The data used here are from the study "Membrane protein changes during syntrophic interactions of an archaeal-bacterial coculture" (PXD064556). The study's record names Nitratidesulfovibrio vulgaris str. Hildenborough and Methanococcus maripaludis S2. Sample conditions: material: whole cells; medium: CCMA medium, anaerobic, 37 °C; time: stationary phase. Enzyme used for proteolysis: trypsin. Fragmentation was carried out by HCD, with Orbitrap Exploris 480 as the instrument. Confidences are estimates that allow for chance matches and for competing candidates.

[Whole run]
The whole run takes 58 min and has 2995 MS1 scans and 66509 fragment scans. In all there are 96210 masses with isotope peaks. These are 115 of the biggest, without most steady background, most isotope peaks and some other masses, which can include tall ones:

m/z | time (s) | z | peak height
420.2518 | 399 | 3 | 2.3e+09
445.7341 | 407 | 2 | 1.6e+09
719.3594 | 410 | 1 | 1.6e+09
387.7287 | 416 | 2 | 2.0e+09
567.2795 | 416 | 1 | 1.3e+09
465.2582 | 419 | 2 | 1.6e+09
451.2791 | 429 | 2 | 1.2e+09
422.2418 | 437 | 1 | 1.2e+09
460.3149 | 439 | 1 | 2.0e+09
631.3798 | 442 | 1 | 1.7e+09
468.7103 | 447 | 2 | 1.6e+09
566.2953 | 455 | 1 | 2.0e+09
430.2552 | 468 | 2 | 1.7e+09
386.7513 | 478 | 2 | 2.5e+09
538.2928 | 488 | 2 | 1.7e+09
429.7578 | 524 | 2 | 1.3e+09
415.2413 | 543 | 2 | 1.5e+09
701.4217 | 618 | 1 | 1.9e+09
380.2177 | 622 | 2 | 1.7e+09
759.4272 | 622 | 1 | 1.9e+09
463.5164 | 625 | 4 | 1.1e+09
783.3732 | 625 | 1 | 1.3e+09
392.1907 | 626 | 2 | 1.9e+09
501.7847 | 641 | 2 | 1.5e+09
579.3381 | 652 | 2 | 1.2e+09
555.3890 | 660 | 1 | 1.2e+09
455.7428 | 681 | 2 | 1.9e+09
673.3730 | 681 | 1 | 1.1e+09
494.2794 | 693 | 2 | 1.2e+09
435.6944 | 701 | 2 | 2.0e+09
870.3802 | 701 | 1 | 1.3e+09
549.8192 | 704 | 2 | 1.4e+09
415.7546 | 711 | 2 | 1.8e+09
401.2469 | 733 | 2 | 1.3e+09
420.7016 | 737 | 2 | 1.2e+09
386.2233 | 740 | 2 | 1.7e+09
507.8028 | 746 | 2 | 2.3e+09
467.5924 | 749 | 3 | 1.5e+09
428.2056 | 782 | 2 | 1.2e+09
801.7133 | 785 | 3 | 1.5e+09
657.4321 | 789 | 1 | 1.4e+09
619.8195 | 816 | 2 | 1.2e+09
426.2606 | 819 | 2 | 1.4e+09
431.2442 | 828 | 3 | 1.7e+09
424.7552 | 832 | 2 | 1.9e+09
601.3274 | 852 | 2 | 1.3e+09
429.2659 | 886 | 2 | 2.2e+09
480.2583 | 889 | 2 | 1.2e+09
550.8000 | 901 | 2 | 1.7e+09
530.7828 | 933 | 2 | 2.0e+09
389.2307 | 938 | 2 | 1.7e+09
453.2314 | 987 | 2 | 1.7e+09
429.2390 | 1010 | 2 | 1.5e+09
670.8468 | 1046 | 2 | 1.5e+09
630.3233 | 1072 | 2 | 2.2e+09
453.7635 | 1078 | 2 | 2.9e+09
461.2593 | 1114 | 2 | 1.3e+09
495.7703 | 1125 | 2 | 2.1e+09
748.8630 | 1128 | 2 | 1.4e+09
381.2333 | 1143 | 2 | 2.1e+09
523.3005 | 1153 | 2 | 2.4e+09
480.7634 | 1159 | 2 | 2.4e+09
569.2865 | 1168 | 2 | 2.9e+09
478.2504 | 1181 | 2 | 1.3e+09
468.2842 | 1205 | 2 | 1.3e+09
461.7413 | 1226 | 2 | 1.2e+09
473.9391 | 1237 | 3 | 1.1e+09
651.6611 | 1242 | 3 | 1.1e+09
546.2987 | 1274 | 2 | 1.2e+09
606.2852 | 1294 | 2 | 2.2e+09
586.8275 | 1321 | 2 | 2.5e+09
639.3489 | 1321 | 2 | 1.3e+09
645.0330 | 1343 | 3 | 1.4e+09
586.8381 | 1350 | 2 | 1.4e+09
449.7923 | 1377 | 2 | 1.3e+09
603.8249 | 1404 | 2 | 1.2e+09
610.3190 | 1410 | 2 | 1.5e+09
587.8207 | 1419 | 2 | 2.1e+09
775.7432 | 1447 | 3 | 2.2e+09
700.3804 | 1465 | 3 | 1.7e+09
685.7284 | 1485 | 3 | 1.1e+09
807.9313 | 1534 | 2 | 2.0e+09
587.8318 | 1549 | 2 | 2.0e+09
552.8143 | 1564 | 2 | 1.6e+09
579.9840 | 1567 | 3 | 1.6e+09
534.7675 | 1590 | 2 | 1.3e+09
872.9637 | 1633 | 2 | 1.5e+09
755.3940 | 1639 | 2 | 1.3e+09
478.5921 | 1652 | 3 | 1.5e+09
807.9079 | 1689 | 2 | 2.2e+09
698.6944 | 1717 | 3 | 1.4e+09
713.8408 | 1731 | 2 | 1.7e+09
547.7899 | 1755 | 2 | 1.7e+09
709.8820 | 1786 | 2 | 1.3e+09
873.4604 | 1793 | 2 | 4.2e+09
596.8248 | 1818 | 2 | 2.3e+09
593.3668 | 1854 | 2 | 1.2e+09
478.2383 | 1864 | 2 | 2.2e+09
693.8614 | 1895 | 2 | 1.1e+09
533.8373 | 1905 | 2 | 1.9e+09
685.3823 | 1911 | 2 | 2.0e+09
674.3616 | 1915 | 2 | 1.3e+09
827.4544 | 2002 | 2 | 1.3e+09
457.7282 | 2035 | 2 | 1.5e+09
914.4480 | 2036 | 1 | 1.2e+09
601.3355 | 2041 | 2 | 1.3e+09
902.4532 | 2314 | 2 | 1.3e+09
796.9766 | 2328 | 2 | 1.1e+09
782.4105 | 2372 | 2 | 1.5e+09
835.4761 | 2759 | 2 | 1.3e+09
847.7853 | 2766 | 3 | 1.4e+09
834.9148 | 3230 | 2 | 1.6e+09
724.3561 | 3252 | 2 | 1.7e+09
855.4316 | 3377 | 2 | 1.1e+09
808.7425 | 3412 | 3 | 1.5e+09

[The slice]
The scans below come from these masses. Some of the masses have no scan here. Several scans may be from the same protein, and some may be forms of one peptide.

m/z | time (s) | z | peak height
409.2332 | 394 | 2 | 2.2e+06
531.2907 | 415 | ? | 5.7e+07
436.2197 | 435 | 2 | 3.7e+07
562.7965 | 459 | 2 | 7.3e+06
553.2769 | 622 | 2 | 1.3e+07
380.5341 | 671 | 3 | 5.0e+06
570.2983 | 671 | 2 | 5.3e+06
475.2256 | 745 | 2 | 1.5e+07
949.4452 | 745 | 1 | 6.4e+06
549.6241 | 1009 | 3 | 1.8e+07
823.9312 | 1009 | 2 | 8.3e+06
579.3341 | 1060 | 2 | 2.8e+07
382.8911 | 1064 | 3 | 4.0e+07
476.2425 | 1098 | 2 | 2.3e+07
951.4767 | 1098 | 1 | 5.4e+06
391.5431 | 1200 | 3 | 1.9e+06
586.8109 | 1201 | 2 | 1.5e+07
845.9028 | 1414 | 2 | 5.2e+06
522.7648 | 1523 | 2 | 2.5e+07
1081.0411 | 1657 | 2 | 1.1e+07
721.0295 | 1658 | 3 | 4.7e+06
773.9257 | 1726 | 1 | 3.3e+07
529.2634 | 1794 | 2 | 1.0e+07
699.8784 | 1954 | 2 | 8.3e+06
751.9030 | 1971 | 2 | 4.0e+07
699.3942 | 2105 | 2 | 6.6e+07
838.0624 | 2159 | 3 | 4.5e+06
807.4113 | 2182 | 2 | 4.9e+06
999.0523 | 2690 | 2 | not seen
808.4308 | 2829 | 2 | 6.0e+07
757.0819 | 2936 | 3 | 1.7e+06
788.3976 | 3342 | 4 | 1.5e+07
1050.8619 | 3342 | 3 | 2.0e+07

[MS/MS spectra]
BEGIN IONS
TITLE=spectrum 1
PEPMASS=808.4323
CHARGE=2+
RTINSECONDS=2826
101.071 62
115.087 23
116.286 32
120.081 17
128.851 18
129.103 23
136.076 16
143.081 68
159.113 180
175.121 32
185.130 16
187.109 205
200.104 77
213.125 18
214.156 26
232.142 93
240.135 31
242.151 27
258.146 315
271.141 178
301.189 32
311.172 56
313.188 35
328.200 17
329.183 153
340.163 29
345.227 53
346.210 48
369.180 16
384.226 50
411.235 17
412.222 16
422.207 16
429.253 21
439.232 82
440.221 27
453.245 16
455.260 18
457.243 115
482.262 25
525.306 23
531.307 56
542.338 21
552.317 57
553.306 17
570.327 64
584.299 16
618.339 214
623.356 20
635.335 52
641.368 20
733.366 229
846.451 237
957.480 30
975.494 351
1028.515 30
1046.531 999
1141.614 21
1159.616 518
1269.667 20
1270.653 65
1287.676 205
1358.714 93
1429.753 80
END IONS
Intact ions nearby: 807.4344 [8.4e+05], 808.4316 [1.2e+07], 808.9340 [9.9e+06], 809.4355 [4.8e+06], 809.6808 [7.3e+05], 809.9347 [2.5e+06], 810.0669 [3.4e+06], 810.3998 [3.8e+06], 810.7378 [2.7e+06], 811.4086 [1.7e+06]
Annotated peaks:
ion	m/z
y1 +R	175.121
y2 +G	232.142
y3 +L	345.227
y4 +W	531.307
y5 +S	618.339
y6 +D	733.366
y7 +L	846.451
y8 +E	975.494
y9 +A	1046.531
y10 +I	1159.616
y11 +Q	1287.676
y12 +A	1358.714
y13 +A	1429.753
b2 +SV	187.109
b3 +A	258.146
b4 +A	329.183
b5 +Q	457.243
b6 +I	570.327
b7 +A	641.368
y3-NH3	328.200
y8-H2O	957.480
y9-H2O	1028.515
y10-H2O	1141.614
y11-H2O	1269.667
y11-NH3	1270.653
y11-H2O²⁺	635.335
b3-H2O	240.135
b4-H2O	311.172
b5-H2O	439.232
b5-NH3	440.221
b6-H2O	552.317
b6-NH3	553.306
b7-H2O	623.356
a2	159.113
a4	301.189
internal AA-CO	115.087
internal AA	143.081
internal IA	185.130
internal AQ	200.104
internal QI-CO	214.156
internal QI	242.151
internal AAQ	271.141
internal AQI	313.188
internal AAQI	384.226
immonium Q	101.071
Best candidate: SVAAQIAELDSWLGR [99%]

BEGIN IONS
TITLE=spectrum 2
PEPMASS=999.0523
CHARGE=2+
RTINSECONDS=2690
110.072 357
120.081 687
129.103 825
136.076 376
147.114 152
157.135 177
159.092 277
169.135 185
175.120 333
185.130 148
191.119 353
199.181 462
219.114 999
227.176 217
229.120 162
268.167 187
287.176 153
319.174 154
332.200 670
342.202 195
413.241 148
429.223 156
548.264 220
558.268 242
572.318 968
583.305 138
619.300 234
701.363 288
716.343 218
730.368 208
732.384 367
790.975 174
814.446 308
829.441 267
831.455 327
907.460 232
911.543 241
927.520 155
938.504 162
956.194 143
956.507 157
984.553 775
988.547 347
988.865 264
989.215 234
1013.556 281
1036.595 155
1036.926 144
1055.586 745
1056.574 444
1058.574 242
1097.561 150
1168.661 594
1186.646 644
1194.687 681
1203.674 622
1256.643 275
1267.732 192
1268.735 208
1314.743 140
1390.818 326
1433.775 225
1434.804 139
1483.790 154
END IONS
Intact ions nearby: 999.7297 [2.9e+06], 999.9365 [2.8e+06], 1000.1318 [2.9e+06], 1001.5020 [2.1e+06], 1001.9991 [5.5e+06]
Annotated peaks:
ion	m/z
y1 +R	175.120
y3 +SG	319.174
y6 +PGV	572.318
y7 +E	701.363
y8 +L	814.446
y9 +L	927.520
y10 +G	984.553
y11 +A	1055.586
y12 +I	1168.661
y13 +V	1267.732
b2 +LI	227.176
b4 +AD	413.241
b7 +TSE	730.368
b8 +V	829.441
b10 +IA	1013.556
b6-H2O	583.305
a2	199.181
internal EVI	342.202
y13 13C	1268.735
Best candidate: LIADTSEVIAGLLEPGVSGR [99%]

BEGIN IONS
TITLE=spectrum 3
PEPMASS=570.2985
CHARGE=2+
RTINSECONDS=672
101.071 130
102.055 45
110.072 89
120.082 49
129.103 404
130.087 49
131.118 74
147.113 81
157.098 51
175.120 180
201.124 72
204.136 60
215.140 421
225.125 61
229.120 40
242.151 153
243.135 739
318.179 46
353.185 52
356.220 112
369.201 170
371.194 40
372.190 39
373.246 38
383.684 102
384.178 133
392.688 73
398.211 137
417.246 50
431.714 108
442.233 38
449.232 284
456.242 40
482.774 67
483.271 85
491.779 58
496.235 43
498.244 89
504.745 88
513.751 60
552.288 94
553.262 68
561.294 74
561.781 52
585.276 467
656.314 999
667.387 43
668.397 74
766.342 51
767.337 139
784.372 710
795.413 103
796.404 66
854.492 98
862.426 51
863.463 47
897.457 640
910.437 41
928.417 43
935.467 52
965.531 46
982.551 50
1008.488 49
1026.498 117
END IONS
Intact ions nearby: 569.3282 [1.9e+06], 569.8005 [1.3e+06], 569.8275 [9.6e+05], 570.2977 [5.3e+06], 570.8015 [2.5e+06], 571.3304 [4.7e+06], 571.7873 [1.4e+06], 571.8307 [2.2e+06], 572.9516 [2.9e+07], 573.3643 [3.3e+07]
Annotated peaks:
ion	m/z
y1 +R	175.120
y3 +GH	369.201
y4 +E	498.244
y5 +S	585.276
y6 +A	656.314
y7 +Q	784.372
y7²⁺	392.688
y8 +L	897.457
y8²⁺	449.232
y9 +E	1026.498
y9²⁺	513.751
b2 +LE	243.135
b3 +L	356.220
y7-H2O²⁺	383.684
y7-NH3²⁺	384.178
y9-H2O	1008.488
y9-H2O²⁺	504.745
b2-H2O	225.125
a2	215.140
parent-H2O²⁺	561.294
parent-NH3²⁺	561.781
internal LQ	242.151
internal ELQ-H2O	353.185
internal ELQ	371.194
internal ELQA	442.233
immonium Q	101.071
immonium E	102.055
immonium H	110.072
Best candidate: LELQASEGHR [99%]

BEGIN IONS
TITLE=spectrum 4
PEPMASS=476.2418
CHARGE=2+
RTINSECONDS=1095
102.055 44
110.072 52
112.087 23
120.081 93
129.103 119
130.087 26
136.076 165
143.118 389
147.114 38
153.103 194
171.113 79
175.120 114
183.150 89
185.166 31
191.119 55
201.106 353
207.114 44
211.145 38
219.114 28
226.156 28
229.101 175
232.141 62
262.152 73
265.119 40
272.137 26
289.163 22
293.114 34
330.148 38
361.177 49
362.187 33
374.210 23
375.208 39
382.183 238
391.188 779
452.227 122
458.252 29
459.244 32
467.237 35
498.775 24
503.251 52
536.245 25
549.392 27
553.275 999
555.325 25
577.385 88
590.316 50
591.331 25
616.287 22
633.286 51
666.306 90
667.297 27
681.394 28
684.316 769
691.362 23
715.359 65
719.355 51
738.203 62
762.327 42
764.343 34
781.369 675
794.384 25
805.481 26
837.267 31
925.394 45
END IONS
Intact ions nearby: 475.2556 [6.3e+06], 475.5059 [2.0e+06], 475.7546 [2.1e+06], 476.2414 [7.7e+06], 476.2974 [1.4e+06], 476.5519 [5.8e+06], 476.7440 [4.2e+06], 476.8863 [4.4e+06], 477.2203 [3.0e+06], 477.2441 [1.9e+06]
Annotated peaks:
ion	m/z
y1 +R	175.120
y2 +N	289.163
y3 +Y	452.227
y4 +T	553.275
y5 +M	684.316
y6 +P	781.369
y6²⁺	391.188
b2 +GL	171.113
y2-NH3	272.137
y4-NH3	536.245
y5-H2O	666.306
y6-NH3	764.343
y6-H2O²⁺	382.183
b2-H2O	153.103
a2	143.118
parent-H2O²⁺	467.237
internal LP-CO	183.150
internal PM-CO	201.106
internal LP	211.145
internal PM	229.101
internal TY	265.119
internal PMT	330.148
immonium R-NH3	112.087
immonium Y	136.076
Best candidate: GLPMTYNR [99%]

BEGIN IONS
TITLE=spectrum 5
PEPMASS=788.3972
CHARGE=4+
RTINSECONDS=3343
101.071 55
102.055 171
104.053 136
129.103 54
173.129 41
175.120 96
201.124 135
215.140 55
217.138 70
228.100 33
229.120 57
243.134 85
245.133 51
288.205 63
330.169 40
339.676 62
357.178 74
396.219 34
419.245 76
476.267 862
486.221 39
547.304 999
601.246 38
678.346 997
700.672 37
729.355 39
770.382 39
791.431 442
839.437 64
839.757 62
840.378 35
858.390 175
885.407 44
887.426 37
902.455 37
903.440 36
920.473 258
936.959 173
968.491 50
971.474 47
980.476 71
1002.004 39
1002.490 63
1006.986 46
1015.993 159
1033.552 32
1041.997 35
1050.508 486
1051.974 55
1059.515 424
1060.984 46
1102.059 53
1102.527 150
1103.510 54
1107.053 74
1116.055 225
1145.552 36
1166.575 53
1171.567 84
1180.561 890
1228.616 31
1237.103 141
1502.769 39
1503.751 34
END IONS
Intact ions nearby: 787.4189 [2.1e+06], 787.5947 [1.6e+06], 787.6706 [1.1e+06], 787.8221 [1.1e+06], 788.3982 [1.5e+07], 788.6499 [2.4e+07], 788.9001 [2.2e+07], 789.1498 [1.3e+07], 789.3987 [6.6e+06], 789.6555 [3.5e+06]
Annotated peaks:
ion	m/z
y1 +R	175.120
y2 +L	288.205
y3 +M	419.245
y4 +G	476.267
y5 +A	547.304
y6 +M	678.346
y6²⁺	339.676
y7 +I	791.431
y7²⁺	396.219
y8 +E	920.473
y9 +L	1033.552
y18²⁺	968.491
b2 +DL	229.120
b3 +Q	357.178
b4 +E	486.221
b5 +D	601.246
b7 +KE	858.390
b15²⁺	887.426
b16²⁺ +V	936.959
b17²⁺ +S	980.476
b18²⁺ +A	1015.993
b19²⁺ +S	1059.515
b20²⁺ +L	1116.055
b21²⁺ +E	1180.561
b22²⁺ +I	1237.103
y8-H2O	902.455
y8-NH3	903.440
b7-H2O	840.378
b17-H2O²⁺	971.474
b18-H2O²⁺	1006.986
b19-H2O²⁺	1050.508
b20-H2O²⁺	1107.053
b21-H2O²⁺	1171.567
a2	201.124
internal LE-CO	215.140
internal IM-CO	217.138
internal LE	243.134
internal IM	245.133
internal SLE	330.169
immonium Q	101.071
immonium E	102.055
immonium M	104.053
Best candidate: DLQEDKEPFIDADRTVSASLEIMAGMLR [99%]

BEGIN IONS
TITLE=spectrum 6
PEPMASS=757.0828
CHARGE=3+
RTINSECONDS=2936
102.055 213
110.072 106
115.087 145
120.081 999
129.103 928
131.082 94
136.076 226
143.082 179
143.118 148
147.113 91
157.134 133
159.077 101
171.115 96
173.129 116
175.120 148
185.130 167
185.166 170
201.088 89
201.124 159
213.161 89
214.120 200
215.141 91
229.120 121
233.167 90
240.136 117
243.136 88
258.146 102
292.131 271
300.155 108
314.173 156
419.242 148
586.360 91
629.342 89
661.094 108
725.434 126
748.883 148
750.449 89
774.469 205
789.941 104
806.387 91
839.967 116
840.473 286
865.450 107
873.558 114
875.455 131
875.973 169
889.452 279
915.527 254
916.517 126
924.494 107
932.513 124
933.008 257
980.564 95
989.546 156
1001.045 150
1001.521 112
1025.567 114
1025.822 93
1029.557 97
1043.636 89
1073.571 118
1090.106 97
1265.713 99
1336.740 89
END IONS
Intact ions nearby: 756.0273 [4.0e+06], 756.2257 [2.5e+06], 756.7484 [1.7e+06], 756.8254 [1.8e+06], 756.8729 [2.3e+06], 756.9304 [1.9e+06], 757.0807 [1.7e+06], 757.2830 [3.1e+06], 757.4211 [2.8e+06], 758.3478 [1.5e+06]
Annotated peaks:
ion	m/z
y1 +R	175.120
y3 +PF	419.242
y7	774.469
y15²⁺	839.967
y17²⁺ +NA	932.513
b3 +SGF	292.131
internal LAD	300.155
internal ELA	314.173
immonium E	102.055
immonium F	120.081
immonium Y	136.076
y15²⁺ 13C	840.473
y17²⁺ 13C	933.008
Best candidate: SGFLNATELADYLVGKGIPFR picked at isotope +1 [65%] or SGFLN[+0.9840]ATELADYLVGKGIPFR [10%]
Either deamidation, or the instrument picked a heavier isotope.

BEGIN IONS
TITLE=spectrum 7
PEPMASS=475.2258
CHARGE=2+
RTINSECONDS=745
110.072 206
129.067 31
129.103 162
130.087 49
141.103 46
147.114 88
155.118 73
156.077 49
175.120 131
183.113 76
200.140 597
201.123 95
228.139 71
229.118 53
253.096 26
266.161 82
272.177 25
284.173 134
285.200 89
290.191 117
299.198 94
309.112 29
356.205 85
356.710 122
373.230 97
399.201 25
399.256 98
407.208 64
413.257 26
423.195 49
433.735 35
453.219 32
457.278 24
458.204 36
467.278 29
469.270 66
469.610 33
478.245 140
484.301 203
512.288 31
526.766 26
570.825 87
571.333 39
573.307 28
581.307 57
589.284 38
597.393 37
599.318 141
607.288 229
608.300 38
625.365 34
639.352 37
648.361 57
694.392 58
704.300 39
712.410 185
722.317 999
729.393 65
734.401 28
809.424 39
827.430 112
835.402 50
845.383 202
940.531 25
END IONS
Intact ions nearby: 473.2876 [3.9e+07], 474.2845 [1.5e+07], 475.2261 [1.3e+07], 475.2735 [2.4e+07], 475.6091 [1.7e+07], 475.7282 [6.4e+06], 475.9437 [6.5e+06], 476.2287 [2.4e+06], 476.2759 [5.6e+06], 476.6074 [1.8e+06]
Annotated peaks:
ion	m/z
y1 +R	175.120
y3 +TM	407.208
y4 +A	478.245
y5 +E	607.288
y6 +D	722.317
y7 +I	835.402
y5-H2O	589.284
y6-H2O	704.300
a2	200.140
Best candidate: NIDEATMR [99%]
Probably mixed in: RAQKLDLSLDHK/3 at m/z 475.27, with y1 147.114, y2 284.173, b3 356.205, y3 399.201, b4 484.301, y4 512.288, y5 599.318, b6 712.410, y7 827.430

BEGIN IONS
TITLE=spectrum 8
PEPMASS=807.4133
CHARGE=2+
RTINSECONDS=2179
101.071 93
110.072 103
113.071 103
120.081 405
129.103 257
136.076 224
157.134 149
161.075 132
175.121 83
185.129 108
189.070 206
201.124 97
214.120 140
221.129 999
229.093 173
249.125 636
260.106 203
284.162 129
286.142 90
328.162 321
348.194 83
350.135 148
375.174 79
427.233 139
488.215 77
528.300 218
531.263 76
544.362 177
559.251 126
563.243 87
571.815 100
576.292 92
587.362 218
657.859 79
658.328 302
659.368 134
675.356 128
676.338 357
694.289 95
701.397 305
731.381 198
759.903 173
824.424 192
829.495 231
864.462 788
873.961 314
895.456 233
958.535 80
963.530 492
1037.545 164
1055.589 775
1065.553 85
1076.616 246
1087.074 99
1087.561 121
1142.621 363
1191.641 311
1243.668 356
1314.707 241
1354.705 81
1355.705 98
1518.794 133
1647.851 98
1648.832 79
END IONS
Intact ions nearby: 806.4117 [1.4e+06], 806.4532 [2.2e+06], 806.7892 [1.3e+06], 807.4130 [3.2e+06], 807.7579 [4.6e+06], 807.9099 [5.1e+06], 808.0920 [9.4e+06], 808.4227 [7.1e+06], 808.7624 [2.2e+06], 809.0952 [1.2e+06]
Annotated peaks:
ion	m/z
y1 +R	175.121
y6	701.397
y7 +Y	864.462
y8 +V	963.530
y9 +L	1076.616
y10 +D	1191.641
y11 +Y	1354.705
b2 +GM	189.070
b3 +A	260.106
a2	161.075
internal AYD	350.135
immonium Y	136.076
y11 13C	1355.705
Best candidate: GMAYDLVYNPLTTR [99%]
Probably mixed in: TFVNNVVEGFATSPEGIDQLRK/3 at m/z 807.76, with b2 249.125, b3 348.194, y4 544.362, y7 829.495, y8 958.535, y9 1055.589, y10 1142.621, y11 1243.668, y12 1314.707, y14 1518.794, y15 1647.851

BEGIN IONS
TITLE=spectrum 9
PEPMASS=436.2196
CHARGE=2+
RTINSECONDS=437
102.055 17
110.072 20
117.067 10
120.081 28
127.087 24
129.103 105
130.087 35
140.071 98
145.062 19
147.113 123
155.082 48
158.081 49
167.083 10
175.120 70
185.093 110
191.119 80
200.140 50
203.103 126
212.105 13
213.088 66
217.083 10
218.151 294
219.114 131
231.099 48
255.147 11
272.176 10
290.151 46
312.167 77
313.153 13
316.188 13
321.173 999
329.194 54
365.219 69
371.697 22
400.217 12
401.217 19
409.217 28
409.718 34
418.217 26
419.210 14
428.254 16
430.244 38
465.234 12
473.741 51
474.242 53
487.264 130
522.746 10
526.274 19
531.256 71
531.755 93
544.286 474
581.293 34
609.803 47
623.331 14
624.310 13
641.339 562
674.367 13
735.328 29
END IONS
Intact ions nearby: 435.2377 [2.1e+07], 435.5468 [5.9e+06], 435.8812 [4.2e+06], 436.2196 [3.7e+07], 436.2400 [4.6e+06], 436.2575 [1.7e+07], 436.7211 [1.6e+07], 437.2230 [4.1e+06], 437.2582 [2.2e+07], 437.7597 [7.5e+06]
Annotated peaks:
ion	m/z
y1 +R	175.120
y2 +P	272.176
y3 +G	329.194
y4 +T	430.244
y5 +G	487.264
y6 +G	544.286
y7 +P	641.339
y7²⁺	321.173
y8²⁺ +T	371.697
b2 +ET	231.099
y2-NH3	255.147
y3-NH3	312.167
y6-H2O	526.274
y7-H2O	623.331
y7-NH3	624.310
b2-H2O	213.088
a1	102.055
a2	203.103
internal PG-CO	127.087
internal PG	155.082
internal PGG	212.105
internal TPGG	313.153
Best candidate: ETPGGTGPR [99%]

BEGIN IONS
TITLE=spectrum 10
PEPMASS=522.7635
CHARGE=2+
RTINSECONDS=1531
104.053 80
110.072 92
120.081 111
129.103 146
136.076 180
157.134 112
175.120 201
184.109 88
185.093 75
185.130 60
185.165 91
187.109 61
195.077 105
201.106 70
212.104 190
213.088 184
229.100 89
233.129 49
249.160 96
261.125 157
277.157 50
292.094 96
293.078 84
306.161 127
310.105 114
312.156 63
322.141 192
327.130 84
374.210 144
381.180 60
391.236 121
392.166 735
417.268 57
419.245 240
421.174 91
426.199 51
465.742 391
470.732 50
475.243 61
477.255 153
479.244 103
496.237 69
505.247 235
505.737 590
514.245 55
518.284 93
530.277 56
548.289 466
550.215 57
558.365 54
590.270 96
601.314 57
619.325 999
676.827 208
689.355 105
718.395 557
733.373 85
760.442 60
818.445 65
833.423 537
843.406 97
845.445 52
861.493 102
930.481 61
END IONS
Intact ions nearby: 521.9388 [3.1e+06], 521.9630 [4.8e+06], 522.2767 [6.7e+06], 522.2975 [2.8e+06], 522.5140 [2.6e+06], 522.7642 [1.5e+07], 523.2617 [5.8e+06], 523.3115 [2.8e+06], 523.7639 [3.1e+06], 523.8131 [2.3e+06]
Annotated peaks:
ion	m/z
y1 +R	175.120
y2 +M	306.161
y3 +L	419.245
y4 +E	548.289
y5 +A	619.325
y6 +V	718.395
y7 +D	833.423
y8 +P	930.481
y8²⁺	465.742
b2 +NP	212.104
b3 +D	327.130
b4 +V	426.199
y4-H2O	530.277
y5-H2O	601.314
b2-NH3	195.077
b3-NH3	310.105
a2	184.109
parent-NH3²⁺	514.245
internal PD-CO	185.093
internal PD	213.088
internal PDV	312.156
immonium M	104.053
Best candidate: NPDVAELMR [99%]

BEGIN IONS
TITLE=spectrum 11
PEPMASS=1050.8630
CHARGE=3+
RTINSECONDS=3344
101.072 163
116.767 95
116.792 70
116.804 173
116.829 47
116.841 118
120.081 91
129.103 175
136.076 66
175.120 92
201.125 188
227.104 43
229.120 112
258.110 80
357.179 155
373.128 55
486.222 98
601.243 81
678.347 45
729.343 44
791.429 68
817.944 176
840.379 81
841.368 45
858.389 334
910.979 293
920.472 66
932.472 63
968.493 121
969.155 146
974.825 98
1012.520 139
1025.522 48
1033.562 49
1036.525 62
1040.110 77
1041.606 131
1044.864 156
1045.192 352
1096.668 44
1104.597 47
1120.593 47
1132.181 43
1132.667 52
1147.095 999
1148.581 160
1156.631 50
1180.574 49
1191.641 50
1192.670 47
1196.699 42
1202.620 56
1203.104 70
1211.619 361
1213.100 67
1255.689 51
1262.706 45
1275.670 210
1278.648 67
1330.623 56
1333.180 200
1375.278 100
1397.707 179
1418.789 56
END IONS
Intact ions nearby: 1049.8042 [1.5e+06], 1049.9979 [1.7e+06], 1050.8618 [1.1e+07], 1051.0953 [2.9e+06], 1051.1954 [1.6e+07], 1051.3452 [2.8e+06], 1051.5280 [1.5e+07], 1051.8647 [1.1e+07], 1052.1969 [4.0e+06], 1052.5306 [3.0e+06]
The same neutral mass as scan 5, at another charge and at about the same time. The peaks in common include scan 5's b7, b21²⁺, y1, y6, y7, y8, y9 and y18²⁺.
Annotated peaks:
ion	m/z
y1 +R	175.120
y6	678.347
y7 +I	791.429
y8 +E	920.472
y9 +L	1033.562
y10 +S	1120.593
y11 +A	1191.641
y12 +S	1278.648
y15²⁺ +RTV	817.944
y17²⁺ +AD	910.979
y18²⁺ +D	968.493
y21²⁺ +PFI	1147.095
y22²⁺ +E	1211.619
y23²⁺ +K	1275.670
y24²⁺ +D	1333.180
y25²⁺ +E	1397.707
y26³⁺ +Q	974.825
y27³⁺ +L	1012.520
b2 +DL	229.120
b3 +Q	357.179
b4 +E	486.222
b5 +D	601.243
b6 +K	729.343
b7 +E	858.389
b11	1330.623
b21²⁺	1180.574
y22-H2O²⁺	1202.620
y22-NH3²⁺	1203.104
b7-H2O	840.379
b7-NH3	841.368
a2	201.125
parent-H2O³⁺	1044.864
parent-NH3³⁺	1045.192
internal EP	227.104
internal QE	258.110
immonium Q	101.072
immonium F	120.081
Best candidate: DLQEDKEPFIDADRTVSASLEIMAGMLR [99%]

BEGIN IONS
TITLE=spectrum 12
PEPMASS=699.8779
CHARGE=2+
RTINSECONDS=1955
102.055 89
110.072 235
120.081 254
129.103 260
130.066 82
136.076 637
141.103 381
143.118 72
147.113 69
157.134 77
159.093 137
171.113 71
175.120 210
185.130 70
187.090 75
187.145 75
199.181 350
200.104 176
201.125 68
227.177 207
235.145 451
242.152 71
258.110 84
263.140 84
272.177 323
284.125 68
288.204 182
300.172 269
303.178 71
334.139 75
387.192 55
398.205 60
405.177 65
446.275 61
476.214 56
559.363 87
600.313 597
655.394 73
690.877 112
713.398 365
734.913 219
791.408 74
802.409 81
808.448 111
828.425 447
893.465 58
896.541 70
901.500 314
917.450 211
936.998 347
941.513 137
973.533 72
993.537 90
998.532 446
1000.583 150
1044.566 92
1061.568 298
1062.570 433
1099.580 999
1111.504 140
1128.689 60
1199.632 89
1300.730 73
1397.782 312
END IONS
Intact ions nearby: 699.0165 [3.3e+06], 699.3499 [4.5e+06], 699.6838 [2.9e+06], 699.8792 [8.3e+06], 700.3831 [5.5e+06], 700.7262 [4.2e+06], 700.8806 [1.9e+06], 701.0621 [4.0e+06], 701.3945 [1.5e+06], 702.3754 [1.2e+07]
Annotated peaks:
ion	m/z
y1 +R	175.120
y3 +GA	303.178
y6 +PAE	600.313
y7 +L	713.398
y8 +D	828.425
y9 +L	941.513
y10 +G	998.532
y11 +T	1099.580
b2 +IW	300.172
a2	272.177
parent-H2O²⁺	690.877
internal AEG	258.110
internal TGLD	387.192
immonium E	102.055
immonium W	159.093
Best candidate: IWTGLDLPAEGAR [99%]
Probably mixed in: ILAGEFAPGDKVNEVLLASR/3 at m/z 700.39, with b2 227.177, y4 446.275, y5 559.363, y9 1000.583, y12 1300.730, y13 1397.782

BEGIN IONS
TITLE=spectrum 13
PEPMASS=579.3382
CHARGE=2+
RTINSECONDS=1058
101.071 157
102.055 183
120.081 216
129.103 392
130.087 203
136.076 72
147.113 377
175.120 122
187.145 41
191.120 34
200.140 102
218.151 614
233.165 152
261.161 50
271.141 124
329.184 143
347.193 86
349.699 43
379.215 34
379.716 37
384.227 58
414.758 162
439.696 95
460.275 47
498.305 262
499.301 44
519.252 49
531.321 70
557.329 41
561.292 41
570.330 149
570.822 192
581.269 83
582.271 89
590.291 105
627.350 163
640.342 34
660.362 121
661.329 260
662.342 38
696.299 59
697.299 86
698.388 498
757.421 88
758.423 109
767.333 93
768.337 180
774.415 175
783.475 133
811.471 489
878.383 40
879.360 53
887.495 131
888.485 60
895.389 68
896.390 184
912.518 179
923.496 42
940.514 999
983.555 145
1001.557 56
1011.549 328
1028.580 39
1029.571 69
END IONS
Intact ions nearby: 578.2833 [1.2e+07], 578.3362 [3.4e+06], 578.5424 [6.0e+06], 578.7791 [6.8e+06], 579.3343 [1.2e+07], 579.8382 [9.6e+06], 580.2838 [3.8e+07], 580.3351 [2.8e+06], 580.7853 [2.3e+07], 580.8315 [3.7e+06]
Annotated peaks:
ion	m/z
y1 +K	147.113
y2 +A	218.151
y3 +E	347.193
y4 +L	460.275
y5 +A	531.321
y6 +E	660.362
y9 +IID	1001.557
b4	498.305
b5 +E	627.350
b6 +A	698.388
b6²⁺	349.699
b7 +L	811.471
b8 +E	940.514
b9 +A	1011.549
y1-H2O	129.103
y1-NH3	130.087
y2-H2O	200.140
y3-H2O	329.184
y9-H2O	983.555
b8-NH3	923.496
a7	783.475
a8	912.518
parent-H2O²⁺	570.330
parent-NH3²⁺	570.822
immonium E	102.055
Best candidate: RIIDEALEAK [90%]
Probably mixed in: FLQADGGYER/2 at m/z 578.28, with y1 175.120, b2 261.161, y5 581.269, y6 696.299, y7 767.333, y8 895.389

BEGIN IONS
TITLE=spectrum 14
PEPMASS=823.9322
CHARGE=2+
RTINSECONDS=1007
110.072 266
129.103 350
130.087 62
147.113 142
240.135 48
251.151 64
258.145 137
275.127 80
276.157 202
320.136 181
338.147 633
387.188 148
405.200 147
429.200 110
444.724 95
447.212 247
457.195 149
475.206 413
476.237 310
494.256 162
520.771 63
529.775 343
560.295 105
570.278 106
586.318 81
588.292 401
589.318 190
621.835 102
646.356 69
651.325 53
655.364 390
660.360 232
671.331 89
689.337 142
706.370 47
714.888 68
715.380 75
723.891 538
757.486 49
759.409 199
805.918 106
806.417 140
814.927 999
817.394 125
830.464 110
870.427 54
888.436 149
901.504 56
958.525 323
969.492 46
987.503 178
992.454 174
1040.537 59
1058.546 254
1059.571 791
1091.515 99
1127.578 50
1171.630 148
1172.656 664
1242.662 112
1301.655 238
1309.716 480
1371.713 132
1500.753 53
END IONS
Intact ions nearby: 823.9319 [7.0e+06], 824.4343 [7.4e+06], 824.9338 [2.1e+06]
Annotated peaks:
ion	m/z
y1 +K	147.113
y2 +E	276.157
y3 +E	405.200
y4 +A	476.237
y5 +L	589.318
y6 +A	660.360
y8 +AV	830.464
y9 +A	901.504
y10 +G	958.525
y11 +T	1059.571
y12 +L	1172.656
y13 +H	1309.716
y13²⁺	655.364
y14²⁺ +H	723.891
y15²⁺ +A	759.409
b3 +EAH	338.147
b4 +H	475.206
b5 +L	588.292
b6 +T	689.337
b8 +GA	817.394
b9 +A	888.436
b9²⁺	444.724
b10 +V	987.503
b10²⁺	494.256
b11 +A	1058.546
b11²⁺	529.775
b12 +L	1171.630
b12²⁺	586.318
b13 +A	1242.662
b13²⁺	621.835
b14 +E	1371.713
b15 +E	1500.753
y1-H2O	129.103
y1-NH3	130.087
y2-H2O	258.145
y3-H2O	387.188
y13-H2O²⁺	646.356
y14-H2O²⁺	714.888
y14-NH3²⁺	715.380
b3-H2O	320.136
b4-H2O	457.195
b5-H2O	570.278
b6-H2O	671.331
b9-H2O	870.427
b10-H2O	969.492
b11-H2O	1040.537
b11-H2O²⁺	520.771
a4	447.212
a5	560.295
parent-H2O²⁺	814.927
internal HL	251.151
internal HH	275.127
immonium H	110.072
Best candidate: EAHHLTGAAVALAEEK [99%]

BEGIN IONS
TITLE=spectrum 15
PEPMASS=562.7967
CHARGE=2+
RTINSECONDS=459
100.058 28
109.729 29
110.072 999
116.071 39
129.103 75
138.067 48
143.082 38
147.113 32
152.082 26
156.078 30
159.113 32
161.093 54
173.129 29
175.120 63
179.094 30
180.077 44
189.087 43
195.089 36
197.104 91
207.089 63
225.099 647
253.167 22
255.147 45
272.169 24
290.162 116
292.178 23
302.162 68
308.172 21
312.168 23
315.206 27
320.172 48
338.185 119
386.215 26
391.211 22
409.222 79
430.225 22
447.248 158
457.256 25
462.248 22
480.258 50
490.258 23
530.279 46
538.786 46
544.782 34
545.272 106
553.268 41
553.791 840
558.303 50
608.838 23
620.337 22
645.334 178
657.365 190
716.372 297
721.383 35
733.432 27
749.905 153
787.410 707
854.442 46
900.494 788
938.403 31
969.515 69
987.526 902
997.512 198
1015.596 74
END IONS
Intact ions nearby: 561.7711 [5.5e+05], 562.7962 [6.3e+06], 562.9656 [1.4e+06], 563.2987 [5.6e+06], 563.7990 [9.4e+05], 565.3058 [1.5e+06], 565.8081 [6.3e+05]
Annotated peaks:
ion	m/z
y1 +R	175.120
y4 +GGP	386.215
y5 +A	457.256
y6 +T	558.303
y7 +S	645.334
y8 +A	716.372
y9 +A	787.410
y10 +I	900.494
y11 +S	987.526
b2 +HS	225.099
b3 +I	338.185
b4 +A	409.222
b5 +A	480.258
y2-NH3	255.147
y3-NH3	312.168
y11-H2O	969.515
b2-H2O	207.089
b3-H2O	320.172
b4-H2O	391.211
b5-H2O	462.248
a2	197.104
parent-H2O²⁺	553.791
internal AA	143.082
internal ST-CO	161.093
internal ST	189.087
immonium H	110.072
Best candidate: HSIAASTAGGPR [99%]

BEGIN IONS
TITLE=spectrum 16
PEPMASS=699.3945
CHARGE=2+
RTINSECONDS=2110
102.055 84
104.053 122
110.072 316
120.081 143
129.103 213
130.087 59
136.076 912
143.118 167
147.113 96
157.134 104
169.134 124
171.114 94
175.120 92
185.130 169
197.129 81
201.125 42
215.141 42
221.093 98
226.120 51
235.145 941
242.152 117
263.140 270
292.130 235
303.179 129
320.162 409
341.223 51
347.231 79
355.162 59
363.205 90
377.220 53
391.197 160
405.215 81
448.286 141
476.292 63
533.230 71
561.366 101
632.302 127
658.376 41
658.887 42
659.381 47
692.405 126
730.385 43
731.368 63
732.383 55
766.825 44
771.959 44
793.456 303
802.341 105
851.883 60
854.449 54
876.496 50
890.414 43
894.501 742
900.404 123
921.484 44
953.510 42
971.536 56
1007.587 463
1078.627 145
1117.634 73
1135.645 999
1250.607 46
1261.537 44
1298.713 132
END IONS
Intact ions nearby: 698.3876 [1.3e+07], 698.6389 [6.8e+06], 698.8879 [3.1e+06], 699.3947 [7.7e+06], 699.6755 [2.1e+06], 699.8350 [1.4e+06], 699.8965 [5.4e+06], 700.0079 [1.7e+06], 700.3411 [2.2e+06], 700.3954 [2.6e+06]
Annotated peaks:
ion	m/z
y1 +K	147.113
y3 +TV	347.231
y5 +LT	561.366
y6 +M	692.405
y7 +T	793.456
y8 +T	894.501
y9 +L	1007.587
y10 +A	1078.627
y11 +G	1135.645
y12 +Y	1298.713
b2 +VY	263.140
b3 +G	320.162
b4 +A	391.197
y1-H2O	129.103
y1-NH3	130.087
y8-H2O	876.496
y11-H2O	1117.634
a2	235.145
a4	363.205
internal AL-CO	157.134
internal AL	185.130
internal LT-H2O	197.129
internal TV	201.125
internal LT	215.141
internal YG	221.093
internal GAL	242.152
internal YGA	292.130
internal YGAL	405.215
immonium M	104.053
immonium Y	136.076
Best candidate: VYGALTTMLTTVK [99%]

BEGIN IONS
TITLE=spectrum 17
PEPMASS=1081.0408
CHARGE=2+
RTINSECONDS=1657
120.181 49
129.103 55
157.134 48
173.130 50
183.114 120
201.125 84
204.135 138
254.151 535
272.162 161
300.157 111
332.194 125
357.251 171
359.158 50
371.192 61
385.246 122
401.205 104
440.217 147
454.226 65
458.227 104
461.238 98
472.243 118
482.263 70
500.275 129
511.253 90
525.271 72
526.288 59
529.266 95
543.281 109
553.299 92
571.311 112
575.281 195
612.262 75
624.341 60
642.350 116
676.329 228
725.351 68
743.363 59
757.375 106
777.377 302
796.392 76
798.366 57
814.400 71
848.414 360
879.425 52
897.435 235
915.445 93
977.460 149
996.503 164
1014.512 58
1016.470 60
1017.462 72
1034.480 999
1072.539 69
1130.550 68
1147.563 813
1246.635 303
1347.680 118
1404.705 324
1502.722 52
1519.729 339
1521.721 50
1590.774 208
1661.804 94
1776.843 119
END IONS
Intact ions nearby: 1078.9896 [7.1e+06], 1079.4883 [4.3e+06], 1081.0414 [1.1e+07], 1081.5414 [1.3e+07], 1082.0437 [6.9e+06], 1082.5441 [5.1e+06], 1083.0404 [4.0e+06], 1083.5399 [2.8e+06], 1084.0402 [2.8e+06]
Annotated peaks:
ion	m/z
y2 +GK	204.135
y3 +Q	332.194
y4 +E	461.238
y5 +N	575.281
y6 +T	676.329
y7 +T	777.377
y8 +A	848.414
y9 +E	977.460
y10 +G	1034.480
y11 +L	1147.563
y12 +V	1246.635
y13 +T	1347.680
y14 +G	1404.705
y15 +D	1519.729
y16 +A	1590.774
y17 +A	1661.804
y18 +D	1776.843
b2 +VT	201.125
b3 +A	272.162
b4 +I	385.246
b5 +D	500.275
b6 +A	571.311
b7 +A	642.350
b8 +D	757.375
b9 +G	814.400
b10 +T	915.445
b11 +V	1014.512
y1-H2O	129.103
y10-H2O	1016.470
y10-NH3	1017.462
b2-H2O	183.114
b3-H2O	254.151
b5-H2O	482.263
b6-H2O	553.299
b7-H2O	624.341
b9-H2O	796.392
b10-H2O	897.435
b11-H2O	996.503
a2	173.130
a4	357.251
internal AID	300.157
internal GEAT	359.158
internal AIDA	371.192
internal TAID	401.205
Best candidate: VTAIDAADGTVLGEATTNEQGK [99%]

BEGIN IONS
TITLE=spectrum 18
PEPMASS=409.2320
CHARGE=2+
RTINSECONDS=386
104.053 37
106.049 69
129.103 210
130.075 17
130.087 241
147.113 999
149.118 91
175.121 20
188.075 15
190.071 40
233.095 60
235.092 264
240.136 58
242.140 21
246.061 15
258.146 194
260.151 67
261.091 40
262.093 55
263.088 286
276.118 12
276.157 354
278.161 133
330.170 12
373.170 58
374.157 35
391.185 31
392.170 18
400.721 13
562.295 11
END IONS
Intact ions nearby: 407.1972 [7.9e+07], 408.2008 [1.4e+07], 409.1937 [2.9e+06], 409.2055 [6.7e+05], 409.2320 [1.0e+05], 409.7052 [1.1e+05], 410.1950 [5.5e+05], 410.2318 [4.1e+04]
Annotated peaks: none
Best candidate: not identified

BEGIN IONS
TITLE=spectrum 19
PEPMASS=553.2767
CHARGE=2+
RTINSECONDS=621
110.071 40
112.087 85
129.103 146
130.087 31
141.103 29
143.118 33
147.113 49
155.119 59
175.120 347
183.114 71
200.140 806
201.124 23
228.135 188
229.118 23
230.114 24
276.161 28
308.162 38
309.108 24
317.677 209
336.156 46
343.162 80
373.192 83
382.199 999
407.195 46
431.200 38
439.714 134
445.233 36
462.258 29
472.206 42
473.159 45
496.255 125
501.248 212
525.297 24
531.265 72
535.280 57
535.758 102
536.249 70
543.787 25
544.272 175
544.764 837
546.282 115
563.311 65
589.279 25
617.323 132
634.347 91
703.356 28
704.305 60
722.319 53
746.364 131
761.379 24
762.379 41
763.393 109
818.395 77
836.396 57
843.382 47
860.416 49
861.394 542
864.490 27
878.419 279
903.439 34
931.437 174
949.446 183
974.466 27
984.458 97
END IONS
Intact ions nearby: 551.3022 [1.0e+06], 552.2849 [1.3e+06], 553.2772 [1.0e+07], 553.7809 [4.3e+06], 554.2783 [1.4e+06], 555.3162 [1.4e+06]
Compared with scan 7, this peptide measures about 156.10 Da heavier. The peaks in common include that scan's y1. Moved by the same mass: that scan's y3 to 563.311 (y4 here), y4 to 634.347 (y5 here), y5 to 763.393 (y6 here), y6 to 878.419 (y7 here).
Annotated peaks:
ion	m/z
y1 +R	175.120
y3 +MR	462.258
y4 +T	563.311
y5 +A	634.347
y5²⁺	317.677
y6 +E	763.393
y6²⁺	382.199
y7 +D	878.419
y7²⁺	439.714
y8²⁺ +I	496.255
b2 +NI	228.135
b3 +D	343.162
b4 +E	472.206
b8	931.437
y3-NH3	445.233
y4-NH3	546.282
y5-NH3	617.323
y6-NH3	746.364
y6-H2O²⁺	373.192
y7-H2O	860.416
y7-NH3	861.394
y7-NH3²⁺	431.200
a2	200.140
a8	903.439
parent-H2O²⁺	544.272
parent-NH3²⁺	544.764
internal ID-CO	201.124
internal ID	229.118
immonium R-NH3	112.087
Best candidate: NIDEATMRR [99%]

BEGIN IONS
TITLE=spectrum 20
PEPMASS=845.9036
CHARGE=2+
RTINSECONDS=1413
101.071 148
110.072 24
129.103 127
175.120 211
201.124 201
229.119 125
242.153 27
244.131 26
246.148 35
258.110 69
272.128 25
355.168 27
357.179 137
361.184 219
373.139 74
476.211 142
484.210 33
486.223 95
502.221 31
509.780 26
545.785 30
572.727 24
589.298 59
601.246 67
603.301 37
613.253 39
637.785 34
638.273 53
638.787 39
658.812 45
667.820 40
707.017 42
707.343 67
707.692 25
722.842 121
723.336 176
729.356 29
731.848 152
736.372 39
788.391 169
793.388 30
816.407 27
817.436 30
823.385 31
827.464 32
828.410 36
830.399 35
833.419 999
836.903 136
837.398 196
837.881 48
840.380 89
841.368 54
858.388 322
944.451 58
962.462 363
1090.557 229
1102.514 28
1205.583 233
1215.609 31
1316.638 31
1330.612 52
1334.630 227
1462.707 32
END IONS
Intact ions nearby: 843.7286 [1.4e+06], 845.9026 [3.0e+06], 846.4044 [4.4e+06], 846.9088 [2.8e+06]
Relative to scan 5, the neutral mass is about 1459.77 Da lighter. Recurring here: scan 5's b2, b3, b4, b5, b7 and y1.
Annotated peaks:
ion	m/z
y1 +R	175.120
y3 +AD	361.184
y4 +D	476.211
y5 +I	589.298
y6 +F	736.372
y7 +P	833.419
y8 +E	962.462
y9 +K	1090.557
y9²⁺	545.785
y10 +D	1205.583
y10²⁺	603.301
y11 +E	1334.630
y11²⁺	667.820
y12²⁺ +Q	731.848
y13²⁺ +L	788.391
b2 +DL	229.119
b3 +Q	357.179
b4 +E	486.223
b5 +D	601.246
b7 +KE	858.388
b9 +PF	1102.514
b11 +ID	1330.612
y8-H2O	944.451
y11-H2O²⁺	658.812
y12-H2O²⁺	722.842
y12-NH3²⁺	723.336
b7-H2O	840.380
b7-NH3	841.368
a2	201.124
parent-H2O²⁺	836.903
parent-NH3²⁺	837.398
internal LQ	242.153
internal DK	244.131
internal QE	258.110
internal QED	373.139
internal EDKE	502.221
immonium Q	101.071
Best candidate: DLQEDKEPFIDADR [99%]

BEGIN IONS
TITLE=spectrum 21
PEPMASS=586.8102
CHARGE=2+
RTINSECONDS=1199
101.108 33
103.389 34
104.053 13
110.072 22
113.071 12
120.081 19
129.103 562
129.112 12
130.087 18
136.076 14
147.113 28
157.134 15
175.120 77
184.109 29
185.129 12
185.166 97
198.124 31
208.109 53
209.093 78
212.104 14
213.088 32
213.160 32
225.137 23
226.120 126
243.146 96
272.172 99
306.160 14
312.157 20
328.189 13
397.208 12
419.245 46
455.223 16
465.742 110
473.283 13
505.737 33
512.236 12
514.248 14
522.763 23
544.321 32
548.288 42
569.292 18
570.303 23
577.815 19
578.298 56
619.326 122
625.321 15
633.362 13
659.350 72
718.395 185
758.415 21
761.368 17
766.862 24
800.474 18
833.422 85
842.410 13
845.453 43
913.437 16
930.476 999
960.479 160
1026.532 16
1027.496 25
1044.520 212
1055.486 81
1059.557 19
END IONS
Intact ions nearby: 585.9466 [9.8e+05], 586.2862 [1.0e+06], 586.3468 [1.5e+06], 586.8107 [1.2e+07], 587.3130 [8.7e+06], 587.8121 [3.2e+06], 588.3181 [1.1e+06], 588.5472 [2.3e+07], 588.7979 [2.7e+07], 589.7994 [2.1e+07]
Against scan 10, the neutral mass is about 128.09 Da heavier. Shared peaks include that scan's y2, y3, y4, y5, y6, y7, y8 and y8²⁺. Shifted by that mass: that scan's b3 to 455.223 (b4 here).
Annotated peaks:
ion	m/z
y1 +R	175.120
y2 +M	306.160
y3 +L	419.245
y4 +E	548.288
y5 +A	619.326
y6 +V	718.395
y7 +D	833.422
y8 +P	930.476
y8²⁺	465.742
y9 +N	1044.520
y9²⁺	522.763
b2 +KN	243.146
b4 +PD	455.223
y9-NH3	1027.496
y9-NH3²⁺	514.248
b2-H2O	225.137
b2-NH3	226.120
a1	101.108
parent-NH3²⁺	578.298
internal NP-CO	184.109
internal NP	212.104
internal PD	213.088
internal PDV	312.157
internal PDVAE	512.236
internal PDVAEL	625.321
immonium M	104.053
Best candidate: KNPDVAELMR [99%]

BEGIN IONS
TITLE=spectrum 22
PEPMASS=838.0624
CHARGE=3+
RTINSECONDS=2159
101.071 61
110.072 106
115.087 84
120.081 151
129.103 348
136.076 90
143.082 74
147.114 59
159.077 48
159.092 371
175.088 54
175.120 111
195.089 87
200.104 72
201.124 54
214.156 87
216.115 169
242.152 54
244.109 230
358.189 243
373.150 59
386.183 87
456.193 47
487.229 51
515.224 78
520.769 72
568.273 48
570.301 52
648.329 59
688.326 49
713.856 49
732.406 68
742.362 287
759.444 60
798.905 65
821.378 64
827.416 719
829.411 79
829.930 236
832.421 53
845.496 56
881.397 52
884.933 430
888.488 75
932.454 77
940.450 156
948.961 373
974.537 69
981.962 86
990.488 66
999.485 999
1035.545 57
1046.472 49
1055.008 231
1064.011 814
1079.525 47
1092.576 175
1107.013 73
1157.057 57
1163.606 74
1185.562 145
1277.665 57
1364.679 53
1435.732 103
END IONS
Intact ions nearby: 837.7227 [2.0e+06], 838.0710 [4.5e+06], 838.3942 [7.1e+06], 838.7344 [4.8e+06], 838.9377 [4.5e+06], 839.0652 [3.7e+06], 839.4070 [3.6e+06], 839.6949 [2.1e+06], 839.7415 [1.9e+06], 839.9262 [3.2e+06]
Annotated peaks:
ion	m/z
y1 +R	175.120
y10²⁺	648.329
y11²⁺ +M	713.856
y12²⁺ +G	742.362
y13²⁺ +L	798.905
y14²⁺ +G	827.416
y15²⁺ +D	884.933
y16²⁺ +Q	948.961
y17²⁺ +T	999.485
y18²⁺ +E	1064.011
y19²⁺ +W	1157.057
y20²⁺ +G	1185.562
b2 +AA	143.082
b3 +G	200.104
b4 +W	386.183
b5 +E	515.224
y10-H2O	1277.665
y16-NH3²⁺	940.450
y17-H2O²⁺	990.488
y18-H2O²⁺	1055.008
a2	115.087
a4	358.189
a5	487.229
internal GW-CO	216.115
internal GW	244.109
internal GWE	373.150
immonium Q	101.071
immonium F	120.081
immonium W	159.092
Best candidate: AAGWETQDGLGMFVEQGREQFR [99%]
Probably mixed in: QIASNAGFEGSIVVER/2 at m/z 838.94, with b2 242.152, y7 759.444, y8 888.488, y10 1092.576, y11 1163.606, y13 1364.679, y14 1435.732

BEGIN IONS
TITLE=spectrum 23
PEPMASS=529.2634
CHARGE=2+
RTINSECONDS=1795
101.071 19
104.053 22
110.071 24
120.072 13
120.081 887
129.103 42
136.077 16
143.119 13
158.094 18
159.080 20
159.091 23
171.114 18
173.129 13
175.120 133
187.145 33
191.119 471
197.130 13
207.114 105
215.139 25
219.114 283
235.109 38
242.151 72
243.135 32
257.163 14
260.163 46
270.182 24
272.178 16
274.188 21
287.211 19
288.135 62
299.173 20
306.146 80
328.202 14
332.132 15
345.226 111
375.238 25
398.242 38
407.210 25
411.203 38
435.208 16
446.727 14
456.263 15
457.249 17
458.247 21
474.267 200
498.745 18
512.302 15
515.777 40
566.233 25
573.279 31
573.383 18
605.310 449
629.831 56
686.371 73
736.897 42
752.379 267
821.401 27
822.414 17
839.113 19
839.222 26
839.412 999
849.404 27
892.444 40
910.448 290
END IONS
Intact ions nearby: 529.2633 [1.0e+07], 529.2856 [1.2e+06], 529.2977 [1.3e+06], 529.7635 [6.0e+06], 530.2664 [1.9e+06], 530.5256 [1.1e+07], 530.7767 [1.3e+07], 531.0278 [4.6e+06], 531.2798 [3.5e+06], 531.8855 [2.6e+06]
Annotated peaks:
ion	m/z
y1 +R	175.120
y2 +V	274.188
y3 +A	345.226
y4 +E	474.267
y5 +M	605.310
y6 +F	752.379
y7 +S	839.412
y8 +A	910.448
b2 +FA	219.114
b3 +S	306.146
y1-NH3	158.094
y2-NH3	257.163
y3-NH3	328.202
y4-H2O	456.263
y7-H2O	821.401
y7-H2O²⁺	411.203
y8-H2O	892.444
y8-H2O²⁺	446.727
b3-H2O	288.135
b4-H2O	435.208
a2	191.119
internal AV-CO	143.119
internal AV	171.114
internal SF-CO	207.114
internal SF	235.109
internal MEA	332.132
immonium M	104.053
immonium F	120.081
Best candidate: FASFMEAVR [99%]

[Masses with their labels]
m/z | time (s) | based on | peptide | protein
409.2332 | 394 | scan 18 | unlabelled | -
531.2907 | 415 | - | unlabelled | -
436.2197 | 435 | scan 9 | ETPGGTGPR | argH
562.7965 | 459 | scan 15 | HSIAASTAGGPR | Nickel transport protein (Q72D57)
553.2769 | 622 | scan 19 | NIDEATMRR | Nickel transport protein (Q72D57)
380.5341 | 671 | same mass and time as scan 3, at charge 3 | LELQASEGHR | Nickel transport protein (Q72D57)
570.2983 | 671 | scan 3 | LELQASEGHR | Nickel transport protein (Q72D57)
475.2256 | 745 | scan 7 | NIDEATMR | Nickel transport protein (Q72D57)
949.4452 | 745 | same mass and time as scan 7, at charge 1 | NIDEATMR | Nickel transport protein (Q72D57)
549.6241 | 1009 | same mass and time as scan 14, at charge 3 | EAHHLTGAAVALAEEK | argH
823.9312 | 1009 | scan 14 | EAHHLTGAAVALAEEK | argH
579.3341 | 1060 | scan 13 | RIIDEALEAK | Nickel transport protein (Q72D57)
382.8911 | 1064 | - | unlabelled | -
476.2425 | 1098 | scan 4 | GLPMTYNR | argH
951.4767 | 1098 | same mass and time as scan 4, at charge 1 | GLPMTYNR | argH
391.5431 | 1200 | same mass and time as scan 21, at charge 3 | KNPDVAELMR | argH
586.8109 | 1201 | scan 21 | KNPDVAELMR | argH
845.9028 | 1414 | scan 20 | DLQEDKEPFIDADR | argH
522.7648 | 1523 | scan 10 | NPDVAELMR | argH
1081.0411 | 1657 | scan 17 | VTAIDAADGTVLGEATTNEQGK | Nickel transport protein (Q72D57)
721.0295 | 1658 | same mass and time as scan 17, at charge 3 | VTAIDAADGTVLGEATTNEQGK | Nickel transport protein (Q72D57)
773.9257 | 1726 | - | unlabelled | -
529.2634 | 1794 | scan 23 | FASFMEAVR | aroE
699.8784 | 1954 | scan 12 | IWTGLDLPAEGAR | aroE
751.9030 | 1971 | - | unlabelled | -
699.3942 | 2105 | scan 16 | VYGALTTMLTTVK | argH
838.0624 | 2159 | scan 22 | AAGWETQDGLGMFVEQGREQFR | aroE
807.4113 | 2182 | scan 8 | GMAYDLVYNPLTTR | aroE
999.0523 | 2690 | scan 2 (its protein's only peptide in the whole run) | LIADTSEVIAGLLEPGVSGR | Transcription regulator TrmB N-terminal domain-containing protein (Q728N6) (rests on one peptide)
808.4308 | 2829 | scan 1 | SVAAQIAELDSWLGR | argH
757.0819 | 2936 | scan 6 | SGFLNATELADYLVGKGIPFR picked at isotope +1 (uncertain) | argH, if the peptide is right
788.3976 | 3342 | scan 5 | DLQEDKEPFIDADRTVSASLEIMAGMLR | argH
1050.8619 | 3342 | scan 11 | DLQEDKEPFIDADRTVSASLEIMAGMLR | argH

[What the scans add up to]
- Scans 1, 4, 5, 9, 10, 11, 14, 16, 20 and 21: 9 peptides of Argininosuccinate lyase (argH, Q72D36, Nitratidesulfovibrio vulgaris). These scans cover residues 286-295, 301-349, 385-400 and 437-460 of its 460 residues. Scan 6 may belong here too.
- Scans 3, 7, 13, 15, 17 and 19: 6 peptides of Nickel transport protein (DVU_1072, Q72D57, Nitratidesulfovibrio vulgaris). These scans cover residues 64-85, 103-112, 160-177 and 183-194 of its 220 residues.
- Scans 8, 12, 22 and 23: 4 peptides of Shikimate dehydrogenase (NADP(+)) (aroE, Q72FU8, Nitratidesulfovibrio vulgaris). These scans cover residues 76-84, 238-251 and 258-292 of its 301 residues.